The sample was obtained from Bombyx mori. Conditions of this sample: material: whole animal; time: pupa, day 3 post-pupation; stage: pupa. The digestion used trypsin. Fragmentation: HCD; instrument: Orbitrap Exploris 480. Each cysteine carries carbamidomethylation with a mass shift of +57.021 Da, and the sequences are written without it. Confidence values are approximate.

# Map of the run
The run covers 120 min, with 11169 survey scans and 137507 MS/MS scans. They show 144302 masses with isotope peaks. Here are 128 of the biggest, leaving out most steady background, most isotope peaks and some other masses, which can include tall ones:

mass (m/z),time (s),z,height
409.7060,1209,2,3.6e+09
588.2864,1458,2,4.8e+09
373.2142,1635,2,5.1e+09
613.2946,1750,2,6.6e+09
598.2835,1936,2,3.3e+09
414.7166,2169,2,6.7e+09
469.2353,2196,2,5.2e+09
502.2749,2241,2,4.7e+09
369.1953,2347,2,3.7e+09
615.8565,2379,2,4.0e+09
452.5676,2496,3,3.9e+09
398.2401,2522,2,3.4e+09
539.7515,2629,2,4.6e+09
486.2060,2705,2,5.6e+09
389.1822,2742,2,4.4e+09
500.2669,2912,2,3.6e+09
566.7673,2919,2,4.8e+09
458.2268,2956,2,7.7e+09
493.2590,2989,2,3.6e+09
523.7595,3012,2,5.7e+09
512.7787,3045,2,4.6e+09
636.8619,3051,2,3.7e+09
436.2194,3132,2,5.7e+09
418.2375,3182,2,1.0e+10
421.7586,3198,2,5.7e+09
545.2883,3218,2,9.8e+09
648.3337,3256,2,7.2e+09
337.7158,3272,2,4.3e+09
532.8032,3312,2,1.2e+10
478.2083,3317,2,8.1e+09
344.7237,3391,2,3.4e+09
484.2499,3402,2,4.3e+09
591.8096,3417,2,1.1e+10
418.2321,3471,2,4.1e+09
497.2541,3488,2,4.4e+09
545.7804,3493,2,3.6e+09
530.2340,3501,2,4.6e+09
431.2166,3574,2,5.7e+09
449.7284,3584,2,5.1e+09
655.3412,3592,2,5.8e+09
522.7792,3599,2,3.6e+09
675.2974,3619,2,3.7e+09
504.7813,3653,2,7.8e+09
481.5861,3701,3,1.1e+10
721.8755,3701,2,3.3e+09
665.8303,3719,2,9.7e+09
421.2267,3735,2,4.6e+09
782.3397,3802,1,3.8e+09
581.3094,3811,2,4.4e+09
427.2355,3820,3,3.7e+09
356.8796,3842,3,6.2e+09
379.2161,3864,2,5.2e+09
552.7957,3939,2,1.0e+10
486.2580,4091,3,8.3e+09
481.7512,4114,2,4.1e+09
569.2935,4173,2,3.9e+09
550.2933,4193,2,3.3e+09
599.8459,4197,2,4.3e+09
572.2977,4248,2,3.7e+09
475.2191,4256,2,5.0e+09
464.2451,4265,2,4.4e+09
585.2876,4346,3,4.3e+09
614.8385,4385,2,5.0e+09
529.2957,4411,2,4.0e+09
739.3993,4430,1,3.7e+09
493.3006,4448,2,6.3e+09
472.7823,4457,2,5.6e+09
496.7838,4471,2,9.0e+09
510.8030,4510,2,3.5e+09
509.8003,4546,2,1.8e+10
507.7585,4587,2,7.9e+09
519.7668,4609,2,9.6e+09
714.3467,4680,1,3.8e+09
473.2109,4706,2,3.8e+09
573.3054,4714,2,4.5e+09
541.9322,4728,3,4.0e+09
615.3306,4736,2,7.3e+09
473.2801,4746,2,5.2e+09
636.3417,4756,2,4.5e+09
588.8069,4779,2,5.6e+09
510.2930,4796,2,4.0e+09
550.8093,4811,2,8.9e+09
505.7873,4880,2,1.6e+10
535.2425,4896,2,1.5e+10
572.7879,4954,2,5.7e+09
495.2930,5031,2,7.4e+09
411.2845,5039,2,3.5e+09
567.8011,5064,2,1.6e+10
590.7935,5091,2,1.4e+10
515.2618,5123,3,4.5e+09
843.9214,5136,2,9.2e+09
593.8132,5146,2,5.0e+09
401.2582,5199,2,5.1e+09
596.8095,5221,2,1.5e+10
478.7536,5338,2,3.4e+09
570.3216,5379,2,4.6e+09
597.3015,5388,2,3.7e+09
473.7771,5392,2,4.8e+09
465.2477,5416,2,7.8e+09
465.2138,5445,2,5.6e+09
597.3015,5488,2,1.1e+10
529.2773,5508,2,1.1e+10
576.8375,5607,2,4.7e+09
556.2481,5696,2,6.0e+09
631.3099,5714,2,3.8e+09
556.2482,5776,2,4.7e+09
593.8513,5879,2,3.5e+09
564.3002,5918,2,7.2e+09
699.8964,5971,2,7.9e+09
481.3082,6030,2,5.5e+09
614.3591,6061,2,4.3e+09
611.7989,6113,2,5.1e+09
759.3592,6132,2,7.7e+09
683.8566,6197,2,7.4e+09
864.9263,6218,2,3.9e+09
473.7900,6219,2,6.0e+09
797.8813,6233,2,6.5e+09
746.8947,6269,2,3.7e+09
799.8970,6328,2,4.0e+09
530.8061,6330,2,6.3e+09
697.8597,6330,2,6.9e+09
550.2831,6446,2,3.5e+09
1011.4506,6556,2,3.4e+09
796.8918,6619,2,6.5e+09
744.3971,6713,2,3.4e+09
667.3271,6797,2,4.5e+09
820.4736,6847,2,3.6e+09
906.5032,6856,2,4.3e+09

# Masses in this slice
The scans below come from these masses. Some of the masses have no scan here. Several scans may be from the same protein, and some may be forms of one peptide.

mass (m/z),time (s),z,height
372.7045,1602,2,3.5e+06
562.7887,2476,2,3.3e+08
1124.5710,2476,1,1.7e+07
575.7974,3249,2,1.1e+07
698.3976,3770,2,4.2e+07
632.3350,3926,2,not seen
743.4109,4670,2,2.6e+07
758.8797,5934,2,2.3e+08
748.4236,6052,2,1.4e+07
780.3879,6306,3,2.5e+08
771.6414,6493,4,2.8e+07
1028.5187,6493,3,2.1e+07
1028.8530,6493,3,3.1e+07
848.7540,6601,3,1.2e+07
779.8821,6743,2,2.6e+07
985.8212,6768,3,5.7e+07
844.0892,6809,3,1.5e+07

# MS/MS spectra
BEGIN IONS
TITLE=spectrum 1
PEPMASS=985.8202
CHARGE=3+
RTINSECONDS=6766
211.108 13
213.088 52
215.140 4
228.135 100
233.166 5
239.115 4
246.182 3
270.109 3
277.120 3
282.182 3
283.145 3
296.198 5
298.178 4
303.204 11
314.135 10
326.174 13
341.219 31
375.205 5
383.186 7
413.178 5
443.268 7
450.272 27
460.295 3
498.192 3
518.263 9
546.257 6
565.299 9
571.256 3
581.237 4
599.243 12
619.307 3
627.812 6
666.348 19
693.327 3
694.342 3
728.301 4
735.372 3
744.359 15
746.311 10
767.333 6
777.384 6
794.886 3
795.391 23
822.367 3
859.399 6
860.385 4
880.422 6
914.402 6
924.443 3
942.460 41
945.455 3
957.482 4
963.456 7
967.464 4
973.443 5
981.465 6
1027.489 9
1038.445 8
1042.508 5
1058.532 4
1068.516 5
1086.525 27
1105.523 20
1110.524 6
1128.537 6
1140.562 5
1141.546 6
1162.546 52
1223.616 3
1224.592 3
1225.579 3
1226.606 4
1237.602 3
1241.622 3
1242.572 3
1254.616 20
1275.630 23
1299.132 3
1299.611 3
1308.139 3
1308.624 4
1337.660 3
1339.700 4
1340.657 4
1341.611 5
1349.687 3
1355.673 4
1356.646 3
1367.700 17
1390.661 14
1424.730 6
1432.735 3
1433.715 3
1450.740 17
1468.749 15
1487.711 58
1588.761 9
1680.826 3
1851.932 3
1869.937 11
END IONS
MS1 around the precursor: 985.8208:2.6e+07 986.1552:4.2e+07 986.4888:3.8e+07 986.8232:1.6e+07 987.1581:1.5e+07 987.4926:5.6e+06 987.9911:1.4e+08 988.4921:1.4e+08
Peak labels:
m/z 211.108: b2-NH3
m/z 213.088: internal PD
m/z 215.140: internal LT
m/z 228.135: b2
m/z 239.115: internal HT
m/z 246.182: y2
m/z 277.120: internal FE
m/z 282.182: internal PAL
m/z 303.204: y3
m/z 314.135: internal TPD
m/z 326.174: internal PDL
m/z 341.219: b3
m/z 375.205: internal NLF
m/z 413.178: internal SSHT
m/z 450.272: y4
m/z 546.257: internal PDLGY
m/z 565.299: y5
m/z 627.812: b12++
m/z 666.348: y6
m/z 693.327: internal PDLGYF
m/z 744.359: y13++
m/z 777.384: y7-H2O
m/z 794.886: y14++
m/z 795.391: y7
m/z 924.443: y8-H2O
m/z 942.460: y8
m/z 967.464: b9-H2O
m/z 1058.532: a10
m/z 1068.516: b10-H2O
m/z 1086.525: b10
m/z 1105.523: y9
m/z 1141.546: y21++
m/z 1162.546: y10
m/z 1225.579: y23-H2O++
m/z 1254.616: b12
m/z 1275.630: y11
m/z 1299.611: y24-NH3++
m/z 1339.700: a13
m/z 1349.687: b13-H2O
m/z 1367.700: b13
m/z 1390.661: y12
m/z 1450.740: b14-H2O
m/z 1468.749: b14
m/z 1487.711: y13
m/z 1588.761: y14
m/z 1680.826: b16
m/z 1851.932: y17-H2O
m/z 1869.937: y17
First choice: INLFGESSHTPALTPDLGYFETDFGVK
Conf.: near certain

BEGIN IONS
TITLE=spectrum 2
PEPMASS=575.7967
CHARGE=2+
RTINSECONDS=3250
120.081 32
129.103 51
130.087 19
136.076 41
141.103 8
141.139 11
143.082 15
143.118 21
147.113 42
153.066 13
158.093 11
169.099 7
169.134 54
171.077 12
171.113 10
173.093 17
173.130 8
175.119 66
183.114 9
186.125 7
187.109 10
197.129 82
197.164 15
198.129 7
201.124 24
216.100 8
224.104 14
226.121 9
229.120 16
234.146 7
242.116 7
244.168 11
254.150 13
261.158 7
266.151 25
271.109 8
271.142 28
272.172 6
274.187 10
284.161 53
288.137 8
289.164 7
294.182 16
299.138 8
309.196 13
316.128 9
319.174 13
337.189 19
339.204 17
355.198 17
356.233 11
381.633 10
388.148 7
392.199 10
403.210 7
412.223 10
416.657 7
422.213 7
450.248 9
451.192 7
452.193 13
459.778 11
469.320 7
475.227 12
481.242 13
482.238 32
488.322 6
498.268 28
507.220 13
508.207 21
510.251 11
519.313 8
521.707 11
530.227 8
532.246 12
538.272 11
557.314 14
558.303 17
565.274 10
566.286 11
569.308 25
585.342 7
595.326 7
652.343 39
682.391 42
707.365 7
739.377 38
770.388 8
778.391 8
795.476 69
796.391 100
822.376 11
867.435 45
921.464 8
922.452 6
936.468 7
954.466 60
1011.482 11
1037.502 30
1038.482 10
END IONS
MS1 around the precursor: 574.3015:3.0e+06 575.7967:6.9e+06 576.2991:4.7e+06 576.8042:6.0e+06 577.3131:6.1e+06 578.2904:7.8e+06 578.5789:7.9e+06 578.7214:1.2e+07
Peak labels:
m/z 136.076: Y immonium
m/z 143.118: internal GI-CO
m/z 158.093: y1-NH3
m/z 169.134: a2
m/z 171.113: internal GI
m/z 175.119: y1
m/z 197.129: b2
m/z 216.100: internal GSA
m/z 266.151: b3-H2O
m/z 284.161: b3
m/z 319.174: y3
m/z 337.189: b4-H2O
m/z 355.198: b4
m/z 412.223: b5
m/z 481.242: b6-H2O
m/z 482.238: y4
m/z 595.326: y5
m/z 652.343: y6
m/z 739.377: y7
m/z 778.391: y8-H2O
m/z 796.391: y8
m/z 867.435: y9
m/z 954.466: y10
m/z 1011.482: y11
First choice: (+26)-IGSAGSGIYSGR
Conf.: very likely

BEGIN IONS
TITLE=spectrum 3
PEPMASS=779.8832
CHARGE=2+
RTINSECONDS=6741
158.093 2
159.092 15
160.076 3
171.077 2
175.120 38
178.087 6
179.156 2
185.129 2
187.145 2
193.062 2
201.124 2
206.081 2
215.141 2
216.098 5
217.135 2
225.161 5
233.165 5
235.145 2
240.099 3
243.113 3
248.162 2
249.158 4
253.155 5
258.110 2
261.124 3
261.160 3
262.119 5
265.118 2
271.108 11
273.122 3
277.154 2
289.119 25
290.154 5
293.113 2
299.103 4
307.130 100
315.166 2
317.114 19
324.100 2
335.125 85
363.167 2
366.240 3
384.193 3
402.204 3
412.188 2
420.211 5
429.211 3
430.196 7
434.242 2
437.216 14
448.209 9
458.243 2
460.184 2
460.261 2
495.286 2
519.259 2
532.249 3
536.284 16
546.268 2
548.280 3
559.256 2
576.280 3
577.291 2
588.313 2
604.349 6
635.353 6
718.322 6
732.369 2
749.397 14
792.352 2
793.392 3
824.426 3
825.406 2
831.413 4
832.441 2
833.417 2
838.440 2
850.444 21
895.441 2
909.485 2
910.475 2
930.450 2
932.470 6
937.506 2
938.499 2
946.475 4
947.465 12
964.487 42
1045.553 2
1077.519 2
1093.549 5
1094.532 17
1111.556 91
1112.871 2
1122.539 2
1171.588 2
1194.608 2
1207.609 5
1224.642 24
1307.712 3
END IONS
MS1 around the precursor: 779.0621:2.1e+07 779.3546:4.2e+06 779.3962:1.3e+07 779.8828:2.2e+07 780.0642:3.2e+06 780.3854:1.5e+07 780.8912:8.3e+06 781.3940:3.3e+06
Peak labels:
m/z 158.093: y1-NH3
m/z 175.120: y1
m/z 216.098: internal NT
m/z 233.165: internal IF-CO
m/z 261.160: internal IF
m/z 262.119: internal FN
m/z 273.122: y2-NH3
m/z 277.154: internal YI
m/z 307.130: a2
m/z 315.166: internal TNV
m/z 317.114: b2-H2O
m/z 335.125: b2
m/z 363.167: internal FNT
m/z 420.211: a3
m/z 429.211: internal NTNV
m/z 430.196: b3-H2O
m/z 437.216: y3
m/z 448.209: b3
m/z 519.259: y4-NH3
m/z 536.284: y4
m/z 635.353: y5
m/z 732.369: y6-NH3
m/z 749.397: y6
m/z 792.352: b6-H2O
m/z 832.441: y7-H2O
m/z 833.417: y7-NH3
m/z 850.444: y7
m/z 946.475: y8-H2O
m/z 947.465: y8-NH3
m/z 964.487: y8
m/z 1093.549: y9-H2O
m/z 1094.532: y9-NH3
m/z 1111.556: y9
m/z 1207.609: y10-NH3
m/z 1224.642: y10
First choice: (ac)-EYIFNTNVVFDR
Conf.: likely

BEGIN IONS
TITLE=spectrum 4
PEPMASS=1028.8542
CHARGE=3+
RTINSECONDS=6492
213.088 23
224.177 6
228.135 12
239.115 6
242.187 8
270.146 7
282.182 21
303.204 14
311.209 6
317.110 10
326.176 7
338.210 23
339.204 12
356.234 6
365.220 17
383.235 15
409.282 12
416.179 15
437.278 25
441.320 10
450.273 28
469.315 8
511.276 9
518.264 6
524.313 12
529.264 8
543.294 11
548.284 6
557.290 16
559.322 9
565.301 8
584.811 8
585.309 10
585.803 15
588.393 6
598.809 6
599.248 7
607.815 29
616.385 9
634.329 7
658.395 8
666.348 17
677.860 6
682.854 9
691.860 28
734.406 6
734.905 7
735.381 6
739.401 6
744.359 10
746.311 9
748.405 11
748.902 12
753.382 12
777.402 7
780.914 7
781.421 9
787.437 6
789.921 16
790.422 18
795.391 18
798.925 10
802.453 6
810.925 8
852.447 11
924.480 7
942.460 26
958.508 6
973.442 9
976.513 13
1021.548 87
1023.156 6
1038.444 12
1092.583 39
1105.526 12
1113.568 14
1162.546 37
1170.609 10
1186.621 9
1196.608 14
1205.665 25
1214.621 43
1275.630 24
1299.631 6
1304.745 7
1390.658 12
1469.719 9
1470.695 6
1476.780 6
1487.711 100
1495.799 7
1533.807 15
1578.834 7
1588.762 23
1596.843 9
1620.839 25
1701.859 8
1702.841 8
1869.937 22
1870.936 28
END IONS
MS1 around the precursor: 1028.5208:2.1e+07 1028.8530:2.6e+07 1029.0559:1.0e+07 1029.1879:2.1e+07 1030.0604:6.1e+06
Peak labels:
m/z 213.088: internal PD
m/z 224.177: b2-H2O
m/z 228.135: internal IN
m/z 239.115: internal HT
m/z 242.187: b2
m/z 270.146: internal TPA
m/z 282.182: internal PAL
m/z 303.204: y3
m/z 339.204: b3-NH3
m/z 356.234: b3
m/z 441.320: a4
m/z 450.273: y4
m/z 469.315: b4
m/z 548.284: b10-H2O++
m/z 557.290: b10++
m/z 565.301: y5
m/z 588.393: a5
m/z 598.809: b11-H2O++
m/z 607.815: b11++
m/z 616.385: b5
m/z 666.348: y6
m/z 682.854: b13-H2O++
m/z 691.860: b13++
m/z 739.401: b14-H2O++
m/z 744.359: y13++
m/z 748.405: b14++
m/z 748.902: b14++ 13C
m/z 789.921: b15-H2O++
m/z 790.422: b15-H2O++ 13C
m/z 795.391: y7
m/z 798.925: b15++
m/z 802.453: b7
m/z 942.460: y8
m/z 958.508: b9-H2O
m/z 976.513: b9
m/z 1105.526: y9
m/z 1113.568: b10
m/z 1162.546: y10
m/z 1186.621: a11
m/z 1196.608: b11-H2O
m/z 1214.621: b11
m/z 1275.630: y11
m/z 1390.658: y12
m/z 1470.695: y13-NH3
m/z 1487.711: y13
m/z 1495.799: b14
m/z 1578.834: b15-H2O
m/z 1588.762: y14
m/z 1596.843: b15
m/z 1701.859: y15
m/z 1869.937: y17
m/z 1870.936: y17 13C
First choice: KINLFGESSHTPALTPDLGYFETDFGVK isolated at M+1
Conf.: near certain

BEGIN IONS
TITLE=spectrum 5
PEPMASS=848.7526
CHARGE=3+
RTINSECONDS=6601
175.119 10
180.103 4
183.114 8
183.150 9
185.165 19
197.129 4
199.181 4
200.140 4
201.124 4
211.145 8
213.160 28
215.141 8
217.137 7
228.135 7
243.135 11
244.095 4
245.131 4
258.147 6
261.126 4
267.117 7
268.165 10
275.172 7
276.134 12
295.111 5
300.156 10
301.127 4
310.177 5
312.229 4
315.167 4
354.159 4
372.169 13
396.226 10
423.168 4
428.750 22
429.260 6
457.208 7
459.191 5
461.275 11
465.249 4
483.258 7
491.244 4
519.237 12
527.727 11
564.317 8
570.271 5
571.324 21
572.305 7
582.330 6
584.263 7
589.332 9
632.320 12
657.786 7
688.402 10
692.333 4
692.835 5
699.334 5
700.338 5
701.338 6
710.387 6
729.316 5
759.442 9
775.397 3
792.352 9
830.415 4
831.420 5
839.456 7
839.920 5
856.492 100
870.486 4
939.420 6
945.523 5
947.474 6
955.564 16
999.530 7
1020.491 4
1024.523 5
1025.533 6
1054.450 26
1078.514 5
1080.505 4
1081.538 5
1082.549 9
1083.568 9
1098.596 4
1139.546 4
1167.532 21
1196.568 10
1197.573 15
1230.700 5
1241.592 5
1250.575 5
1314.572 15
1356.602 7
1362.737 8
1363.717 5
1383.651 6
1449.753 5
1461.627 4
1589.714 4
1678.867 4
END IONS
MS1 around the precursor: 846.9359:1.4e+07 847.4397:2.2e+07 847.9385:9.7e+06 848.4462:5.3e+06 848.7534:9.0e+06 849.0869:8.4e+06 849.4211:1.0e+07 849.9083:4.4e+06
Peak labels:
m/z 197.129: internal VP
m/z 200.140: internal QV-CO
m/z 228.135: internal QV
m/z 258.147: y2-NH3
m/z 261.126: internal LM(ox)
m/z 267.117: internal M(ox)F-CO
m/z 268.165: internal VPA
m/z 275.172: y2
m/z 276.134: internal FQ
m/z 295.111: internal M(ox)F
m/z 315.167: internal VQS
m/z 354.159: b3-H2O
m/z 372.169: b3
m/z 396.226: internal QVPA
m/z 423.168: internal M(ox)FQ
m/z 428.750: y8++
m/z 461.275: y4
m/z 483.258: internal PAVQS
m/z 491.244: a4
m/z 519.237: b4
m/z 527.727: b8++
m/z 571.324: y5-H2O
m/z 572.305: y5-NH3
m/z 582.330: internal PAVQSV
m/z 584.263: b9++
m/z 589.332: y5
m/z 632.320: b5
m/z 657.786: b10++
m/z 688.402: y6
m/z 759.442: y7
m/z 792.352: b6
m/z 839.456: y8-NH3
m/z 856.492: y8
m/z 939.420: b7
m/z 955.564: y9
m/z 1054.450: b8
m/z 1139.546: a9
m/z 1167.532: b9
m/z 1230.700: y11
m/z 1250.575: b10-CH4SO
m/z 1314.572: b10
m/z 1461.627: b11
m/z 1589.714: b12
First choice: FSHFICFDLM(ox)FQVPAVQSVQK
Conf.: likely
Alternative assignments: FSHFICFDIM(ox)FQVPAVQSVQK - long shot

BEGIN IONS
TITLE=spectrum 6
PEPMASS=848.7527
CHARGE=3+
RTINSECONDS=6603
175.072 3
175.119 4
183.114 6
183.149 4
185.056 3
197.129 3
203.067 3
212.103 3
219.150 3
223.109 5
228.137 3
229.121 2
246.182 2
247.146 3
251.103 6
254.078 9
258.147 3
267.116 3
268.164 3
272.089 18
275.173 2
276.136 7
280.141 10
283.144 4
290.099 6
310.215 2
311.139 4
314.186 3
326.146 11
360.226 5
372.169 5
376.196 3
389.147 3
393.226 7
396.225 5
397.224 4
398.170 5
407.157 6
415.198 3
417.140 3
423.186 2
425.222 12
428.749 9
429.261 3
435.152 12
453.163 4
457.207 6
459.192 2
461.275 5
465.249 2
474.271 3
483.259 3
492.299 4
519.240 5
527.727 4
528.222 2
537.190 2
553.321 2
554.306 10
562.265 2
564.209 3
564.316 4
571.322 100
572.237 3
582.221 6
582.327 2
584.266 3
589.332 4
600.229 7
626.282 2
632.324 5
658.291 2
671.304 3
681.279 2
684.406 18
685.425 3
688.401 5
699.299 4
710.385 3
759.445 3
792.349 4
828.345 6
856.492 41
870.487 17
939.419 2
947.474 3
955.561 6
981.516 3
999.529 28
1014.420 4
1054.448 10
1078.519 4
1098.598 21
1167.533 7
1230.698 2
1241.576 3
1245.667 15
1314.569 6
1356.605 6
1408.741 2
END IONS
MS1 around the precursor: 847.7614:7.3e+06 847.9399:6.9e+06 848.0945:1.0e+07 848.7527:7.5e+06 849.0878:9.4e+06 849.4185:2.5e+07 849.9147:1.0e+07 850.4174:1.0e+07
Peak labels:
m/z 258.147: y2-NH3
m/z 268.164: internal VPA
m/z 275.173: y2
m/z 372.169: b3
m/z 396.225: internal QVPA
m/z 428.749: y8++
m/z 461.275: y4
m/z 483.259: internal PAVQS
m/z 519.240: b4
m/z 527.727: b8++
m/z 571.322: y5-H2O
m/z 582.327: internal PAVQSV
m/z 584.266: b9++
m/z 589.332: y5
m/z 632.324: b5
m/z 688.401: y6
m/z 759.445: y7
m/z 792.349: b6
m/z 856.492: y8
m/z 939.419: b7
m/z 955.561: y9
m/z 1054.448: b8
m/z 1167.533: b9
m/z 1230.698: y11
m/z 1314.569: b10
First choice: FSHFICFDLM(ox)FQVPAVQSVQK
Conf.: likely
Alternative assignments: FSHFICFDIM(ox)FQVPAVQSVQK - long shot

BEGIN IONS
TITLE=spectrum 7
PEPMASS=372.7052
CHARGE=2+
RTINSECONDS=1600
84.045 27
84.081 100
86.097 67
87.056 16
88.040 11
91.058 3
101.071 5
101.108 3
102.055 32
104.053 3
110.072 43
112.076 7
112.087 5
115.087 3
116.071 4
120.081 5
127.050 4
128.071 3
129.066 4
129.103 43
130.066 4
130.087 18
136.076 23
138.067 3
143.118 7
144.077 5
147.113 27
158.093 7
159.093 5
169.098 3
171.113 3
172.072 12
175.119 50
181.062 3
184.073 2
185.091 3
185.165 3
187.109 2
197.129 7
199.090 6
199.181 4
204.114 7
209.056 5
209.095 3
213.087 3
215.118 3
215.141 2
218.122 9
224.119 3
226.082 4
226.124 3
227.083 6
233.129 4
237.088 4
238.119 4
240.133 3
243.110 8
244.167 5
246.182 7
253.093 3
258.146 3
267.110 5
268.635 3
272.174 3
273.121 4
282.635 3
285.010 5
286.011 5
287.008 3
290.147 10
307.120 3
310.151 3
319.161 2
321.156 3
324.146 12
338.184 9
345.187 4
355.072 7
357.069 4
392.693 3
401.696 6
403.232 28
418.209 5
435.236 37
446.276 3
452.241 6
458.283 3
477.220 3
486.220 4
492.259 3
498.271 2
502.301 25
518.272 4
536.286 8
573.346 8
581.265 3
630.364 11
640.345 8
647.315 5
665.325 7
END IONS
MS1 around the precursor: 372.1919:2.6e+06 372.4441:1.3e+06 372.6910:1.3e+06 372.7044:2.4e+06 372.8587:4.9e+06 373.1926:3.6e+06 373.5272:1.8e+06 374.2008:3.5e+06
Peak labels:
m/z 86.097: L/I immonium
m/z 87.056: a1
m/z 88.040: D immonium
m/z 112.087: R-NH3 immonium
m/z 144.077: a2
m/z 158.093: y1-NH3
m/z 172.072: b2
m/z 175.119: y1
m/z 226.082: b3-NH3
m/z 243.110: b3
m/z 273.121: y2-NH3
m/z 290.147: y2
m/z 403.232: y3
m/z 502.301: y4
m/z 630.364: y6
First choice: NGAVIDR
Conf.: near certain
Probable co-eluting peptide: KWHETPYR, 3+, precursor 372.86. Ions: y2 338.184, y3 435.236, b3 452.241, y4 536.286, y5 665.325

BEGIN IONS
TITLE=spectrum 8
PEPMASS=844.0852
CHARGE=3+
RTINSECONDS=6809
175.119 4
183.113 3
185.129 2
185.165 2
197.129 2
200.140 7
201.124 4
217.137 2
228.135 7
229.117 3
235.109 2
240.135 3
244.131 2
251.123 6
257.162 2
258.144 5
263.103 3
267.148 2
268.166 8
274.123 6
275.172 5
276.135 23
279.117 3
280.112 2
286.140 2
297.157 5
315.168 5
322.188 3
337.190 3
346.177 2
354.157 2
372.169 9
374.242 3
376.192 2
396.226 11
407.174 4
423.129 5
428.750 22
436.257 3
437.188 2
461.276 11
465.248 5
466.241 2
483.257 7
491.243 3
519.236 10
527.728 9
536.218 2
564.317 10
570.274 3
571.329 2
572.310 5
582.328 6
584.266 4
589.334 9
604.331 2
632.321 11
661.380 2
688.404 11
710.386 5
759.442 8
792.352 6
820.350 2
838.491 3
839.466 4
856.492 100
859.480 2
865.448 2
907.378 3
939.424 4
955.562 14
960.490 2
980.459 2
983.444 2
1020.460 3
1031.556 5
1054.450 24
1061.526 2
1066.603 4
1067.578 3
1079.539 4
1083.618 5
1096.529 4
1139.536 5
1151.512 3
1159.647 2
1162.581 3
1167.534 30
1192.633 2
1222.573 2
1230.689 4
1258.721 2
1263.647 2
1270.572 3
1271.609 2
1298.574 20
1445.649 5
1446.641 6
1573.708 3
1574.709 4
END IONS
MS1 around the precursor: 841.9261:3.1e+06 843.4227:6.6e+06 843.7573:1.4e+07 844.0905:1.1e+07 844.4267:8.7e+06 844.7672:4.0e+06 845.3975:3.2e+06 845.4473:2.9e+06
Peak labels:
m/z 197.129: internal VP
m/z 200.140: internal QV-CO
m/z 201.124: internal DL-CO
m/z 228.135: internal QV
m/z 229.117: internal DL
m/z 235.109: b2
m/z 251.123: internal MF-CO
m/z 257.162: y2-H2O
m/z 258.144: y2-NH3
m/z 263.103: internal FD
m/z 268.166: internal VPA
m/z 274.123: internal IC
m/z 275.172: y2
m/z 276.135: internal FQ
m/z 279.117: internal MF
m/z 297.157: internal VQS-H2O
m/z 315.168: internal VQS
m/z 354.157: b3-H2O
m/z 372.169: b3
m/z 374.242: y3
m/z 396.226: internal QVPA
m/z 407.174: internal MFQ
m/z 428.750: y8++
m/z 461.276: y4
m/z 483.257: internal PAVQS
m/z 491.243: a4
m/z 519.236: b4
m/z 527.728: b8++
m/z 536.218: internal ICFD
m/z 572.310: y5-NH3
m/z 582.328: internal PAVQSV
m/z 584.266: b9++
m/z 589.334: y5
m/z 632.321: b5
m/z 688.404: y6
m/z 759.442: y7
m/z 792.352: b6
m/z 839.466: y8-NH3
m/z 856.492: y8
m/z 939.424: b7
m/z 955.562: y9
m/z 1054.450: b8
m/z 1066.603: y10-NH3
m/z 1083.618: y10
m/z 1139.536: a9
m/z 1167.534: b9
m/z 1230.689: y11
m/z 1270.572: a10
m/z 1298.574: b10
m/z 1445.649: b11
m/z 1446.641: b11 13C
m/z 1573.708: b12
m/z 1574.709: b12 13C
First choice: FSHFICFDLMFQVPAVQSVQK isolated at M+2
Conf.: toss-up
Alternative assignments: FSHFICFDIMFQVPAVQSVQK isolated at M+2 - toss-up

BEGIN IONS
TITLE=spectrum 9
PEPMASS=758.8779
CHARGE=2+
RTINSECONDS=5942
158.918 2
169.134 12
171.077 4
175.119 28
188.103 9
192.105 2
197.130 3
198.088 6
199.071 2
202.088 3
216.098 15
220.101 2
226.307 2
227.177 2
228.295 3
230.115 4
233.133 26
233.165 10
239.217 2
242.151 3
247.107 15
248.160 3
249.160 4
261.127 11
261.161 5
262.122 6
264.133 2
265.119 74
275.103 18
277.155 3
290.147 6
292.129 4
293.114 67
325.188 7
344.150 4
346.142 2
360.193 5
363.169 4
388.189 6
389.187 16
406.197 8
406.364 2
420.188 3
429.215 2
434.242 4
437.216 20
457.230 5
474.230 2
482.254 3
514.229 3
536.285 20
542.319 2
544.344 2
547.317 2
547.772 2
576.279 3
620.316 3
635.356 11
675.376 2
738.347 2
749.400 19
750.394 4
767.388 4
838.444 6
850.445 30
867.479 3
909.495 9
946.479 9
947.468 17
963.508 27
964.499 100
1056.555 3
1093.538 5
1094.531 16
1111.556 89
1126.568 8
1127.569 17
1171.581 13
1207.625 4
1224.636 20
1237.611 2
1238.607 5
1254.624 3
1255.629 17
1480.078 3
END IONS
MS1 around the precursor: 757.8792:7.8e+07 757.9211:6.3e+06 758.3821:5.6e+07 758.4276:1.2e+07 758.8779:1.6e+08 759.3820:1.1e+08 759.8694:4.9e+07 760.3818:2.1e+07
Peak labels:
m/z 175.119: y1
m/z 188.103: internal NT-CO
m/z 198.088: internal NT-H2O
m/z 216.098: internal NT
m/z 233.165: internal IF-CO
m/z 249.160: internal YI-CO
m/z 261.161: internal IF
m/z 262.122: internal FN
m/z 265.119: a2
m/z 275.103: b2-H2O
m/z 277.155: internal YI
m/z 290.147: y2
m/z 293.114: b2
m/z 363.169: internal FNT
m/z 388.189: b3-H2O
m/z 406.197: b3
m/z 420.188: y3-NH3
m/z 437.216: y3
m/z 474.230: y8-NH3++
m/z 536.285: y4
m/z 547.772: y9-NH3++
m/z 635.356: y5
m/z 749.400: y6
m/z 850.445: y7
m/z 946.479: y8-H2O
m/z 947.468: y8-NH3
m/z 1093.538: y9-H2O
m/z 1094.531: y9-NH3
m/z 1111.556: y9
m/z 1207.625: y10-NH3
m/z 1224.636: y10
First choice: EYIFNTNVVFDR
Conf.: near certain
Probable co-eluting peptide: M(ox)IQYPVFSTWAR, 2+, precursor 757.88. Ions: b2 261.127, b3 389.187, y5 620.316, y6 767.388, y8 963.508, y9 1126.568, y10 1254.624

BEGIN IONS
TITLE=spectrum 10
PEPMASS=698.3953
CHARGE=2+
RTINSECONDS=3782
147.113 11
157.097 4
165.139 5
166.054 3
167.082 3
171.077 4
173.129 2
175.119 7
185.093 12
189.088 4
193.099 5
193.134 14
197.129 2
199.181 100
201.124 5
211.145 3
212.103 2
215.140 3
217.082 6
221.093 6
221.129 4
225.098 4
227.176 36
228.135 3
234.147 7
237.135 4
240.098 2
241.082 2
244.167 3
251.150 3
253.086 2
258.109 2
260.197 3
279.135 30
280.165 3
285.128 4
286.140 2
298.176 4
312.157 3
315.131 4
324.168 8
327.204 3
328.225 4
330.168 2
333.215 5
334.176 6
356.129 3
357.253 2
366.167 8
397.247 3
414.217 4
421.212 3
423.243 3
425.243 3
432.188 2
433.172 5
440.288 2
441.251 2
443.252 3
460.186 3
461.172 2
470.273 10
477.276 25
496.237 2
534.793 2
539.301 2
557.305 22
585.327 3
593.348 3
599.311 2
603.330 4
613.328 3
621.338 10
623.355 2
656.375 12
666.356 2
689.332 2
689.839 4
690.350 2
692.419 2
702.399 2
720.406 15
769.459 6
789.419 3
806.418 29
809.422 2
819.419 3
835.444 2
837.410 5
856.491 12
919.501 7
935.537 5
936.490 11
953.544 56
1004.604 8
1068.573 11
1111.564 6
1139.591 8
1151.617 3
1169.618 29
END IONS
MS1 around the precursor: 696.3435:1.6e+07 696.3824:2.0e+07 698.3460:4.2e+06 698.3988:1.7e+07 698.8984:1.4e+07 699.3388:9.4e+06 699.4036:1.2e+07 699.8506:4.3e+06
Peak labels:
m/z 147.113: y1
m/z 157.097: internal PS-CO
m/z 167.082: internal PS-H2O
m/z 173.129: internal SL-CO
m/z 185.093: internal PS
m/z 189.088: internal TD-CO
m/z 197.129: internal IT-H2O
m/z 199.181: a2
m/z 201.124: internal SL
m/z 215.140: internal IT
m/z 217.082: internal TD
m/z 225.098: internal SH
m/z 227.176: b2
m/z 234.147: y2
m/z 237.135: internal HV
m/z 280.165: internal PSL-H2O
m/z 298.176: internal PSL
m/z 312.157: internal ITD-H2O
m/z 324.168: internal VSH
m/z 328.225: b3
m/z 330.168: internal ITD
m/z 333.215: y3
m/z 397.247: internal PSLV
m/z 425.243: b4-H2O
m/z 443.252: b4
m/z 470.273: y4
m/z 477.276: y9++
m/z 534.793: y10++
m/z 539.301: y5-H2O
m/z 557.305: y5
m/z 621.338: internal PSLVSH
m/z 656.375: y6
m/z 769.459: y7
m/z 856.491: y8
m/z 935.537: y9-H2O
m/z 953.544: y9
m/z 1068.573: y10
m/z 1151.617: y11-H2O
m/z 1169.618: y11
First choice: LITDPSLVSHVSK
Conf.: near certain

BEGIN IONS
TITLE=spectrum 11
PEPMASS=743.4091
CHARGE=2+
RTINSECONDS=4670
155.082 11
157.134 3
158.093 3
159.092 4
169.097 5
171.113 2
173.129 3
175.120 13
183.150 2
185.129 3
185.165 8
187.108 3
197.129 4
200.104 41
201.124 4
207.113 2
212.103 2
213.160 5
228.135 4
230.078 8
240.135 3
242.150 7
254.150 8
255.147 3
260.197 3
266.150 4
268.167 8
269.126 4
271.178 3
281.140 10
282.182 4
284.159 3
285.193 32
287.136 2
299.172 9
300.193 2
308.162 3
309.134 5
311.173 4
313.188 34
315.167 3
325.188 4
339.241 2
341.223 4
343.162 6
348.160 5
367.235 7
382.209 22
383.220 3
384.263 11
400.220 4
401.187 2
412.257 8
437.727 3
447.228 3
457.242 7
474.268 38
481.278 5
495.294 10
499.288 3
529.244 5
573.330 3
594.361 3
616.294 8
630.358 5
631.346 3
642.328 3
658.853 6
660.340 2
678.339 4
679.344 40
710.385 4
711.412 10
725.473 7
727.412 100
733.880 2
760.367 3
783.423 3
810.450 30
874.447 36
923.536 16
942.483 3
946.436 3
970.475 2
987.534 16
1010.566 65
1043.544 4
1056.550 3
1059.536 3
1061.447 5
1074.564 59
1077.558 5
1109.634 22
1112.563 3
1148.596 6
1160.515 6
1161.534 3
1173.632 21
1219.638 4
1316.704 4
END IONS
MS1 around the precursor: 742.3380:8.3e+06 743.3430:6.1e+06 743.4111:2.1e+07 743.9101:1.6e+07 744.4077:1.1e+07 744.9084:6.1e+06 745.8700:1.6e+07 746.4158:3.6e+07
Peak labels:
m/z 155.082: internal PG
m/z 157.134: internal AL-CO
m/z 158.093: y1-NH3
m/z 169.097: internal VS-H2O
m/z 173.129: internal SI-CO
m/z 175.120: y1
m/z 185.129: internal AL
m/z 185.165: internal LV-CO
m/z 187.108: internal VS
m/z 197.129: internal VP
m/z 200.104: b3
m/z 201.124: internal SI
m/z 213.160: internal LV
m/z 242.150: internal GAL
m/z 254.150: internal PGV
m/z 282.182: internal LVS-H2O
m/z 285.193: a4
m/z 300.193: internal LVS
m/z 313.188: b4
m/z 348.160: internal SIM(ox)
m/z 384.263: a5
m/z 401.187: internal M(ox)PGV
m/z 412.257: b5
m/z 437.727: y8++
m/z 447.228: internal VSIM(ox)
m/z 457.242: y4-NH3
m/z 474.268: y4
m/z 481.278: b6-H2O
m/z 499.288: b6
m/z 594.361: b7-H2O
m/z 630.358: y6
m/z 710.385: y7-NH3
m/z 711.412: precursor-CH4SO++
m/z 727.412: y7
m/z 810.450: y8-CH4SO
m/z 874.447: y8
m/z 923.536: y9-CH4SO
m/z 987.534: y9
m/z 1010.566: y10-CH4SO
m/z 1056.550: y10-H2O
m/z 1074.564: y10
m/z 1109.634: y11-CH4SO
m/z 1173.632: y11
First choice: AGALVSIM(ox)PGVPTTR
Conf.: near certain

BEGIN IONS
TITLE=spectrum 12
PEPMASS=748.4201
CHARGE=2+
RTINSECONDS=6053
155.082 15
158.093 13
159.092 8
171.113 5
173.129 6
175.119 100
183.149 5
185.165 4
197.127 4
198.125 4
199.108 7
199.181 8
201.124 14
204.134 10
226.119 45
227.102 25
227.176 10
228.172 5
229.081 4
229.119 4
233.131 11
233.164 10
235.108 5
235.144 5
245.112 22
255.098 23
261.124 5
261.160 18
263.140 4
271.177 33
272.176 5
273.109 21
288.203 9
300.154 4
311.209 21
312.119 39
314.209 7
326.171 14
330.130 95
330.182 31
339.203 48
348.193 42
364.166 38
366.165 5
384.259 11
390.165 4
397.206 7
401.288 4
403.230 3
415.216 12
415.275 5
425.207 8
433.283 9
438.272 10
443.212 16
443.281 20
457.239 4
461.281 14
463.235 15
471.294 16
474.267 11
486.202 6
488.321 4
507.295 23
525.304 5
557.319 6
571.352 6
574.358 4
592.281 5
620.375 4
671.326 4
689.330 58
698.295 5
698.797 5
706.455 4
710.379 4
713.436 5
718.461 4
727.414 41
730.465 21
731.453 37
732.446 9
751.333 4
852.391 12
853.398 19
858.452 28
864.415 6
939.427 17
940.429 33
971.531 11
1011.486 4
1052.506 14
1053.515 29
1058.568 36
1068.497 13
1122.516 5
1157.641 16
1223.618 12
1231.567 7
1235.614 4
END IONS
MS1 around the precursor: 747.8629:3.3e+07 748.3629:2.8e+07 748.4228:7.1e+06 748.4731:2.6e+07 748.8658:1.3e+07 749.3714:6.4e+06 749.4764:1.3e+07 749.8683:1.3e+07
Against scan 11, this peptide measures about 10.02 Da heavier. The peaks in common include scan 11's y1, y4 and y7.
Peak labels:
m/z 155.082: b2
m/z 158.093: y1-NH3
m/z 175.119: y1
m/z 198.125: a3
m/z 226.119: b3
m/z 300.154: internal PTT
m/z 311.209: a4
m/z 339.203: b4
m/z 438.272: b5
m/z 457.239: y4-NH3
m/z 474.267: y4
m/z 507.295: b6-H2O
m/z 525.304: b6
m/z 620.375: b7-H2O
m/z 710.379: y7-NH3
m/z 727.414: y7
m/z 858.452: y8
m/z 971.531: y9
m/z 1058.568: y10
m/z 1157.641: y11
First choice: (+26)-AGALVSIMPGVPTTR
Conf.: very likely

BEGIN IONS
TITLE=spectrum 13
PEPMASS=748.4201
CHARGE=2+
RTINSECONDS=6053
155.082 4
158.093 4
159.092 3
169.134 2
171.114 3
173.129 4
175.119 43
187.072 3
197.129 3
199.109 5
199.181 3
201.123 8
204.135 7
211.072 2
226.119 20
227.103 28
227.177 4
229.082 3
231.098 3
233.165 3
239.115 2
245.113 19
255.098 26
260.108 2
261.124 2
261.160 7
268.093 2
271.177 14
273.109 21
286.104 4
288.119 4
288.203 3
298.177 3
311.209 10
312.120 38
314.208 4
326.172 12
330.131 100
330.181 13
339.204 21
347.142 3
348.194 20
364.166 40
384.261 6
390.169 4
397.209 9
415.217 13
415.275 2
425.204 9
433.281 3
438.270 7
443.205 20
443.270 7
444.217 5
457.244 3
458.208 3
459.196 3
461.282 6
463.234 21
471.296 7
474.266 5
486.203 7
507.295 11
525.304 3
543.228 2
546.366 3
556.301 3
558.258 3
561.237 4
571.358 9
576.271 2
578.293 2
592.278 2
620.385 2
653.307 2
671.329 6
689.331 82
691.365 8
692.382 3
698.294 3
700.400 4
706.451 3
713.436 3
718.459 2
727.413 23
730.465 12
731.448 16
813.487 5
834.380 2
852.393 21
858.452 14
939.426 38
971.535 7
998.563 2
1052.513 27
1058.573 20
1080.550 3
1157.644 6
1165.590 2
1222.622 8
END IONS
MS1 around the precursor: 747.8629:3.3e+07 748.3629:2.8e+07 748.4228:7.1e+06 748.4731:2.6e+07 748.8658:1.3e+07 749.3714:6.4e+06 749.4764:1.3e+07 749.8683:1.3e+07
Same precursor as scan 12 and at about the same time. The peaks in common include that scan's b6, y1, y4, y7, y8, y9, y10 and y11.
Peak labels:
m/z 155.082: b2
m/z 158.093: y1-NH3
m/z 175.119: y1
m/z 226.119: b3
m/z 311.209: a4
m/z 339.204: b4
m/z 438.270: b5
m/z 457.244: y4-NH3
m/z 474.266: y4
m/z 507.295: b6-H2O
m/z 525.304: b6
m/z 727.413: y7
m/z 858.452: y8
m/z 971.535: y9
m/z 1058.573: y10
m/z 1157.644: y11
First choice: (+26)-AGALVSIMPGVPTTR
Conf.: very likely

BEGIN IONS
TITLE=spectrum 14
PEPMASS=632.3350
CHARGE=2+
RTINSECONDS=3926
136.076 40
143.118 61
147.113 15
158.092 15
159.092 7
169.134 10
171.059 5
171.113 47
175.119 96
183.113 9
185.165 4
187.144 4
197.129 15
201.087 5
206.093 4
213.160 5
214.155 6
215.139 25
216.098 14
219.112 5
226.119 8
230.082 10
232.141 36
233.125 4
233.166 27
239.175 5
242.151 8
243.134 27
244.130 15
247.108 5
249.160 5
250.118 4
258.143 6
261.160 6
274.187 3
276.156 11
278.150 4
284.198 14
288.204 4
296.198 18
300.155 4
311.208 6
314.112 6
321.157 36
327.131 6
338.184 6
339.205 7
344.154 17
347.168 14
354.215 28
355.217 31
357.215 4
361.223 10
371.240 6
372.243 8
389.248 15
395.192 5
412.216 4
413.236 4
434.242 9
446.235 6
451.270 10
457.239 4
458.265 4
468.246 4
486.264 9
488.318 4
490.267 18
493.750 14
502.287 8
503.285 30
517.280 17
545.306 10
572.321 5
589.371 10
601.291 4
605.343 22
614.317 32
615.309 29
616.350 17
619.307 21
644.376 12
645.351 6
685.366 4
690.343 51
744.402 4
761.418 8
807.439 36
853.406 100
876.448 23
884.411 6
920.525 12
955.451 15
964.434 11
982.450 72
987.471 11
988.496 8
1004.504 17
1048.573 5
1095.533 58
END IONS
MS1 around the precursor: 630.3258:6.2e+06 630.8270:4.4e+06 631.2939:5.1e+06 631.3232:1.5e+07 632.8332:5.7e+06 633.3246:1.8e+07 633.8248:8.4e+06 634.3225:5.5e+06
Peak labels:
m/z 136.076: Y immonium
m/z 158.092: y1-NH3
m/z 175.119: y1
m/z 216.098: b2
m/z 232.141: y2
m/z 327.131: b3-NH3
m/z 344.154: b3
m/z 347.168: y3
m/z 446.235: y4
m/z 457.239: b4
m/z 545.306: y5
m/z 644.376: y6
m/z 807.439: y7
m/z 920.525: y8
m/z 1048.573: y9
First choice: TNQIYVVVN(deam)GR
Conf.: very likely

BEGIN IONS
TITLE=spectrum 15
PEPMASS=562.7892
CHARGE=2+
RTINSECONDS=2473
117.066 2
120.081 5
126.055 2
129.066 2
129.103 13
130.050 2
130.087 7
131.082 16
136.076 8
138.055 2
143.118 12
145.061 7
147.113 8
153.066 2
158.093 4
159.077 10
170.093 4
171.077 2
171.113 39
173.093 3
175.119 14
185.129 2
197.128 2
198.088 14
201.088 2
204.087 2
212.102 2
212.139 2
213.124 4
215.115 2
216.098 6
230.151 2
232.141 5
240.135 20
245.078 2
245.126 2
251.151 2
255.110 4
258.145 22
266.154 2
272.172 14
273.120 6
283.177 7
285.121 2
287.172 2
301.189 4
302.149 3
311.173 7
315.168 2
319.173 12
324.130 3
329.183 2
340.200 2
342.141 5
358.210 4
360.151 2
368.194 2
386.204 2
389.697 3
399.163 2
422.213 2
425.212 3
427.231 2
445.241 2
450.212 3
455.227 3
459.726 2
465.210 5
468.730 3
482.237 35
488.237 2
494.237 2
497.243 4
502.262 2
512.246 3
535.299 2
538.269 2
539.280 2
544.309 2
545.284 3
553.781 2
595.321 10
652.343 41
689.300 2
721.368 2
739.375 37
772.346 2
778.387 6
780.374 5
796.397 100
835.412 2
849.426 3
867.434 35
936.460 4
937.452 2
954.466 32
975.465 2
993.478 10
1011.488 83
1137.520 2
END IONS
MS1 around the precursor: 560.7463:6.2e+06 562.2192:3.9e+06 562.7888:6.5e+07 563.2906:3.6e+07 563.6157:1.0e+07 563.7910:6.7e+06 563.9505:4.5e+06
Relative to scan 2, the neutral mass is about 26.01 Da lighter. Recurring here: scan 2's y4, y5, y6, y7, y8, y9, y10 and y11. Moved by the same mass: scan 2's b2 to 171.113, b3 to 258.145, b4 to 329.183, b5 to 386.204.
Peak labels:
m/z 117.066: internal GS-CO
m/z 129.066: internal AG
m/z 131.082: internal SA-CO
m/z 136.076: Y immonium
m/z 143.118: a2
m/z 145.061: internal GS
m/z 158.093: y1-NH3
m/z 159.077: internal SA
m/z 171.113: b2
m/z 175.119: y1
m/z 198.088: internal GSA-H2O
m/z 215.115: y2-NH3
m/z 216.098: internal GSA
m/z 230.151: a3
m/z 232.141: y2
m/z 240.135: b3-H2O
m/z 258.145: b3
m/z 273.120: internal GSAG
m/z 301.189: a4
m/z 302.149: y3-NH3
m/z 311.173: b4-H2O
m/z 315.168: internal GSGI
m/z 319.173: y3
m/z 329.183: b4
m/z 358.210: a5
m/z 368.194: b5-H2O
m/z 386.204: b5
m/z 389.697: y8-H2O++
m/z 425.212: y9-H2O++
m/z 455.227: b6-H2O
m/z 465.210: y4-NH3
m/z 468.730: y10-H2O++
m/z 482.237: y4
m/z 497.243: y11-H2O++
m/z 512.246: b7-H2O
m/z 553.781: precursor-H2O++
m/z 595.321: y5
m/z 652.343: y6
m/z 721.368: y7-H2O
m/z 739.375: y7
m/z 778.387: y8-H2O
m/z 796.397: y8
m/z 849.426: y9-H2O
m/z 867.434: y9
m/z 936.460: y10-H2O
m/z 954.466: y10
m/z 993.478: y11-H2O
m/z 1011.488: y11
First choice: IGSAGSGIYSGR
Conf.: near certain

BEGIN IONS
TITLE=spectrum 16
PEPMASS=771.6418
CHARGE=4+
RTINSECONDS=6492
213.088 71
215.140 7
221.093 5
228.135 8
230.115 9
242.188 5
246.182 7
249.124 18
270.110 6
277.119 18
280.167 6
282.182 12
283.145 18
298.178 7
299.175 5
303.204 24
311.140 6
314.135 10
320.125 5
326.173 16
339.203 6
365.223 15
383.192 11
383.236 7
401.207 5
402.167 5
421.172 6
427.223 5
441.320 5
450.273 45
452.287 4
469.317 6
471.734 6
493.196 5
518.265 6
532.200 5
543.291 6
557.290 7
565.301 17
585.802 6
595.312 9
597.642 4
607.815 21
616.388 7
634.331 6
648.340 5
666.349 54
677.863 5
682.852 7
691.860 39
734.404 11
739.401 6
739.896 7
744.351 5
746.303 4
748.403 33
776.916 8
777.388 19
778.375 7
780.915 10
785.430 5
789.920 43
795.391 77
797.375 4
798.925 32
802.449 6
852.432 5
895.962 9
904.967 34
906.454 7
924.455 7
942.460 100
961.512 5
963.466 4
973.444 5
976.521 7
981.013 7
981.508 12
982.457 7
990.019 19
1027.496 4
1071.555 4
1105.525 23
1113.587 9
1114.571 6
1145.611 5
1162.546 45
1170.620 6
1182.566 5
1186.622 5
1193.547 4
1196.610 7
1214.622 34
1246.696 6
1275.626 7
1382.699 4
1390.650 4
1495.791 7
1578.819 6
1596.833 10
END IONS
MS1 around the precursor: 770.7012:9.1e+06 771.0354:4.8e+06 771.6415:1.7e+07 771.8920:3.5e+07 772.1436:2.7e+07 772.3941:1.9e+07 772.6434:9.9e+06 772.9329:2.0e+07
Against scan 1, this peptide measures about 128.10 Da heavier. Recurring here: scan 1's y5, y6, y7, y8, y9, y10, y11 and y12. Moved by the same mass, divided by the ion's charge: scan 1's b3 to 469.317 (b4 here), b10 to 1214.622 (b11 here), b12++ to 691.860 (b13++ here), b13 to 1495.791 (b14 here), b14 to 1596.833 (b15 here).
Peak labels:
m/z 213.088: internal PD
m/z 215.140: internal LT
m/z 221.093: internal GY
m/z 228.135: internal IN
m/z 242.188: b2
m/z 246.182: y2
m/z 249.124: internal FE-CO
m/z 277.119: internal FE
m/z 282.182: internal PAL
m/z 283.145: internal YF-CO
m/z 303.204: y3
m/z 311.140: internal YF
m/z 314.135: internal TPD
m/z 320.125: internal DFG
m/z 326.173: internal PDL
m/z 339.203: b3-NH3
m/z 383.192: internal PDLG
m/z 421.172: internal FGES
m/z 427.223: internal LTPD
m/z 441.320: a4
m/z 450.273: y4
m/z 452.287: b4-NH3
m/z 469.317: b4
m/z 471.734: y8++
m/z 493.196: internal FETD
m/z 557.290: b10++
m/z 565.301: y5
m/z 595.312: internal PALTPD
m/z 607.815: b11++
m/z 616.388: b5
m/z 648.340: y6-H2O
m/z 666.349: y6
m/z 682.852: b13-H2O++
m/z 691.860: b13++
m/z 739.401: b14-H2O++
m/z 748.403: b14++
m/z 777.388: y7-H2O
m/z 785.430: b7-NH3
m/z 789.920: b15-H2O++
m/z 795.391: y7
m/z 798.925: b15++
m/z 802.449: b7
m/z 895.962: b17-H2O++
m/z 904.967: b17++
m/z 924.455: y8-H2O
m/z 942.460: y8
m/z 961.512: b18++
m/z 976.521: b9
m/z 981.013: b19-H2O++
m/z 981.508: b19-NH3++
m/z 990.019: b19++
m/z 1071.555: b20++
m/z 1105.525: y9
m/z 1162.546: y10
m/z 1186.622: a11
m/z 1196.610: b11-H2O
m/z 1214.622: b11
m/z 1275.626: y11
m/z 1390.650: y12
m/z 1495.791: b14
m/z 1596.833: b15
First choice: KINLFGESSHTPALTPDLGYFETDFGVK
Conf.: near certain

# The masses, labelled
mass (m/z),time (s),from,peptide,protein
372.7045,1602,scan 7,NGAVIDR,CN hydrolase domain-containing protein (A0A8R2APL8)
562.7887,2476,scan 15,IGSAGSGIYSGR,CN hydrolase domain-containing protein (A0A8R2APL8)
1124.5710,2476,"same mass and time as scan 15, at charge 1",IGSAGSGIYSGR,CN hydrolase domain-containing protein (A0A8R2APL8)
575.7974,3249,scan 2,(+26)-IGSAGSGIYSGR,CN hydrolase domain-containing protein (A0A8R2APL8)
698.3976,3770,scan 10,LITDPSLVSHVSK,CN hydrolase domain-containing protein (A0A8R2APL8)
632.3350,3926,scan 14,TNQIYVVVN(deam)GR,CN hydrolase domain-containing protein (A0A8R2APL8)
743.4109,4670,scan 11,AGALVSIM(ox)PGVPTTR,CN hydrolase domain-containing protein (A0A8R2APL8)
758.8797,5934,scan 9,EYIFNTNVVFDR,CN hydrolase domain-containing protein (A0A8R2APL8)
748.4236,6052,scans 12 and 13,(+26)-AGALVSIMPGVPTTR,CN hydrolase domain-containing protein (A0A8R2APL8)
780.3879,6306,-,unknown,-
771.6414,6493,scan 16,KINLFGESSHTPALTPDLGYFETDFGVK,CN hydrolase domain-containing protein (A0A8R2APL8)
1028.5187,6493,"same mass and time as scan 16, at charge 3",KINLFGESSHTPALTPDLGYFETDFGVK,CN hydrolase domain-containing protein (A0A8R2APL8)
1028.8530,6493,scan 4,KINLFGESSHTPALTPDLGYFETDFGVK isolated at M+1,CN hydrolase domain-containing protein (A0A8R2APL8)
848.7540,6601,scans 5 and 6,FSHFICFDLM(ox)FQVPAVQSVQK (I or L uncertain),CN hydrolase domain-containing protein (A0A8R2APL8)
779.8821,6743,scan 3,(ac)-EYIFNTNVVFDR (uncertain),"CN hydrolase domain-containing protein (A0A8R2APL8), if the peptide is right"
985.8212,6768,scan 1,INLFGESSHTPALTPDLGYFETDFGVK,CN hydrolase domain-containing protein (A0A8R2APL8)
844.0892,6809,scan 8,FSHFICFDLMFQVPAVQSVQK isolated at M+2 (I or L uncertain),CN hydrolase domain-containing protein (A0A8R2APL8)

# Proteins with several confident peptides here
- Scans 1, 2, 4, 5, 6, 7, 8, 9, 10, 11, 12, 13, 14, 15 and 16: 9 peptides of CN hydrolase domain-containing protein (A0A8R2APL8). These scans cover residues 111-121, 140-158, 161-209, 255-281 and 314-326 of its 542 residues. Scan 3 may belong here too.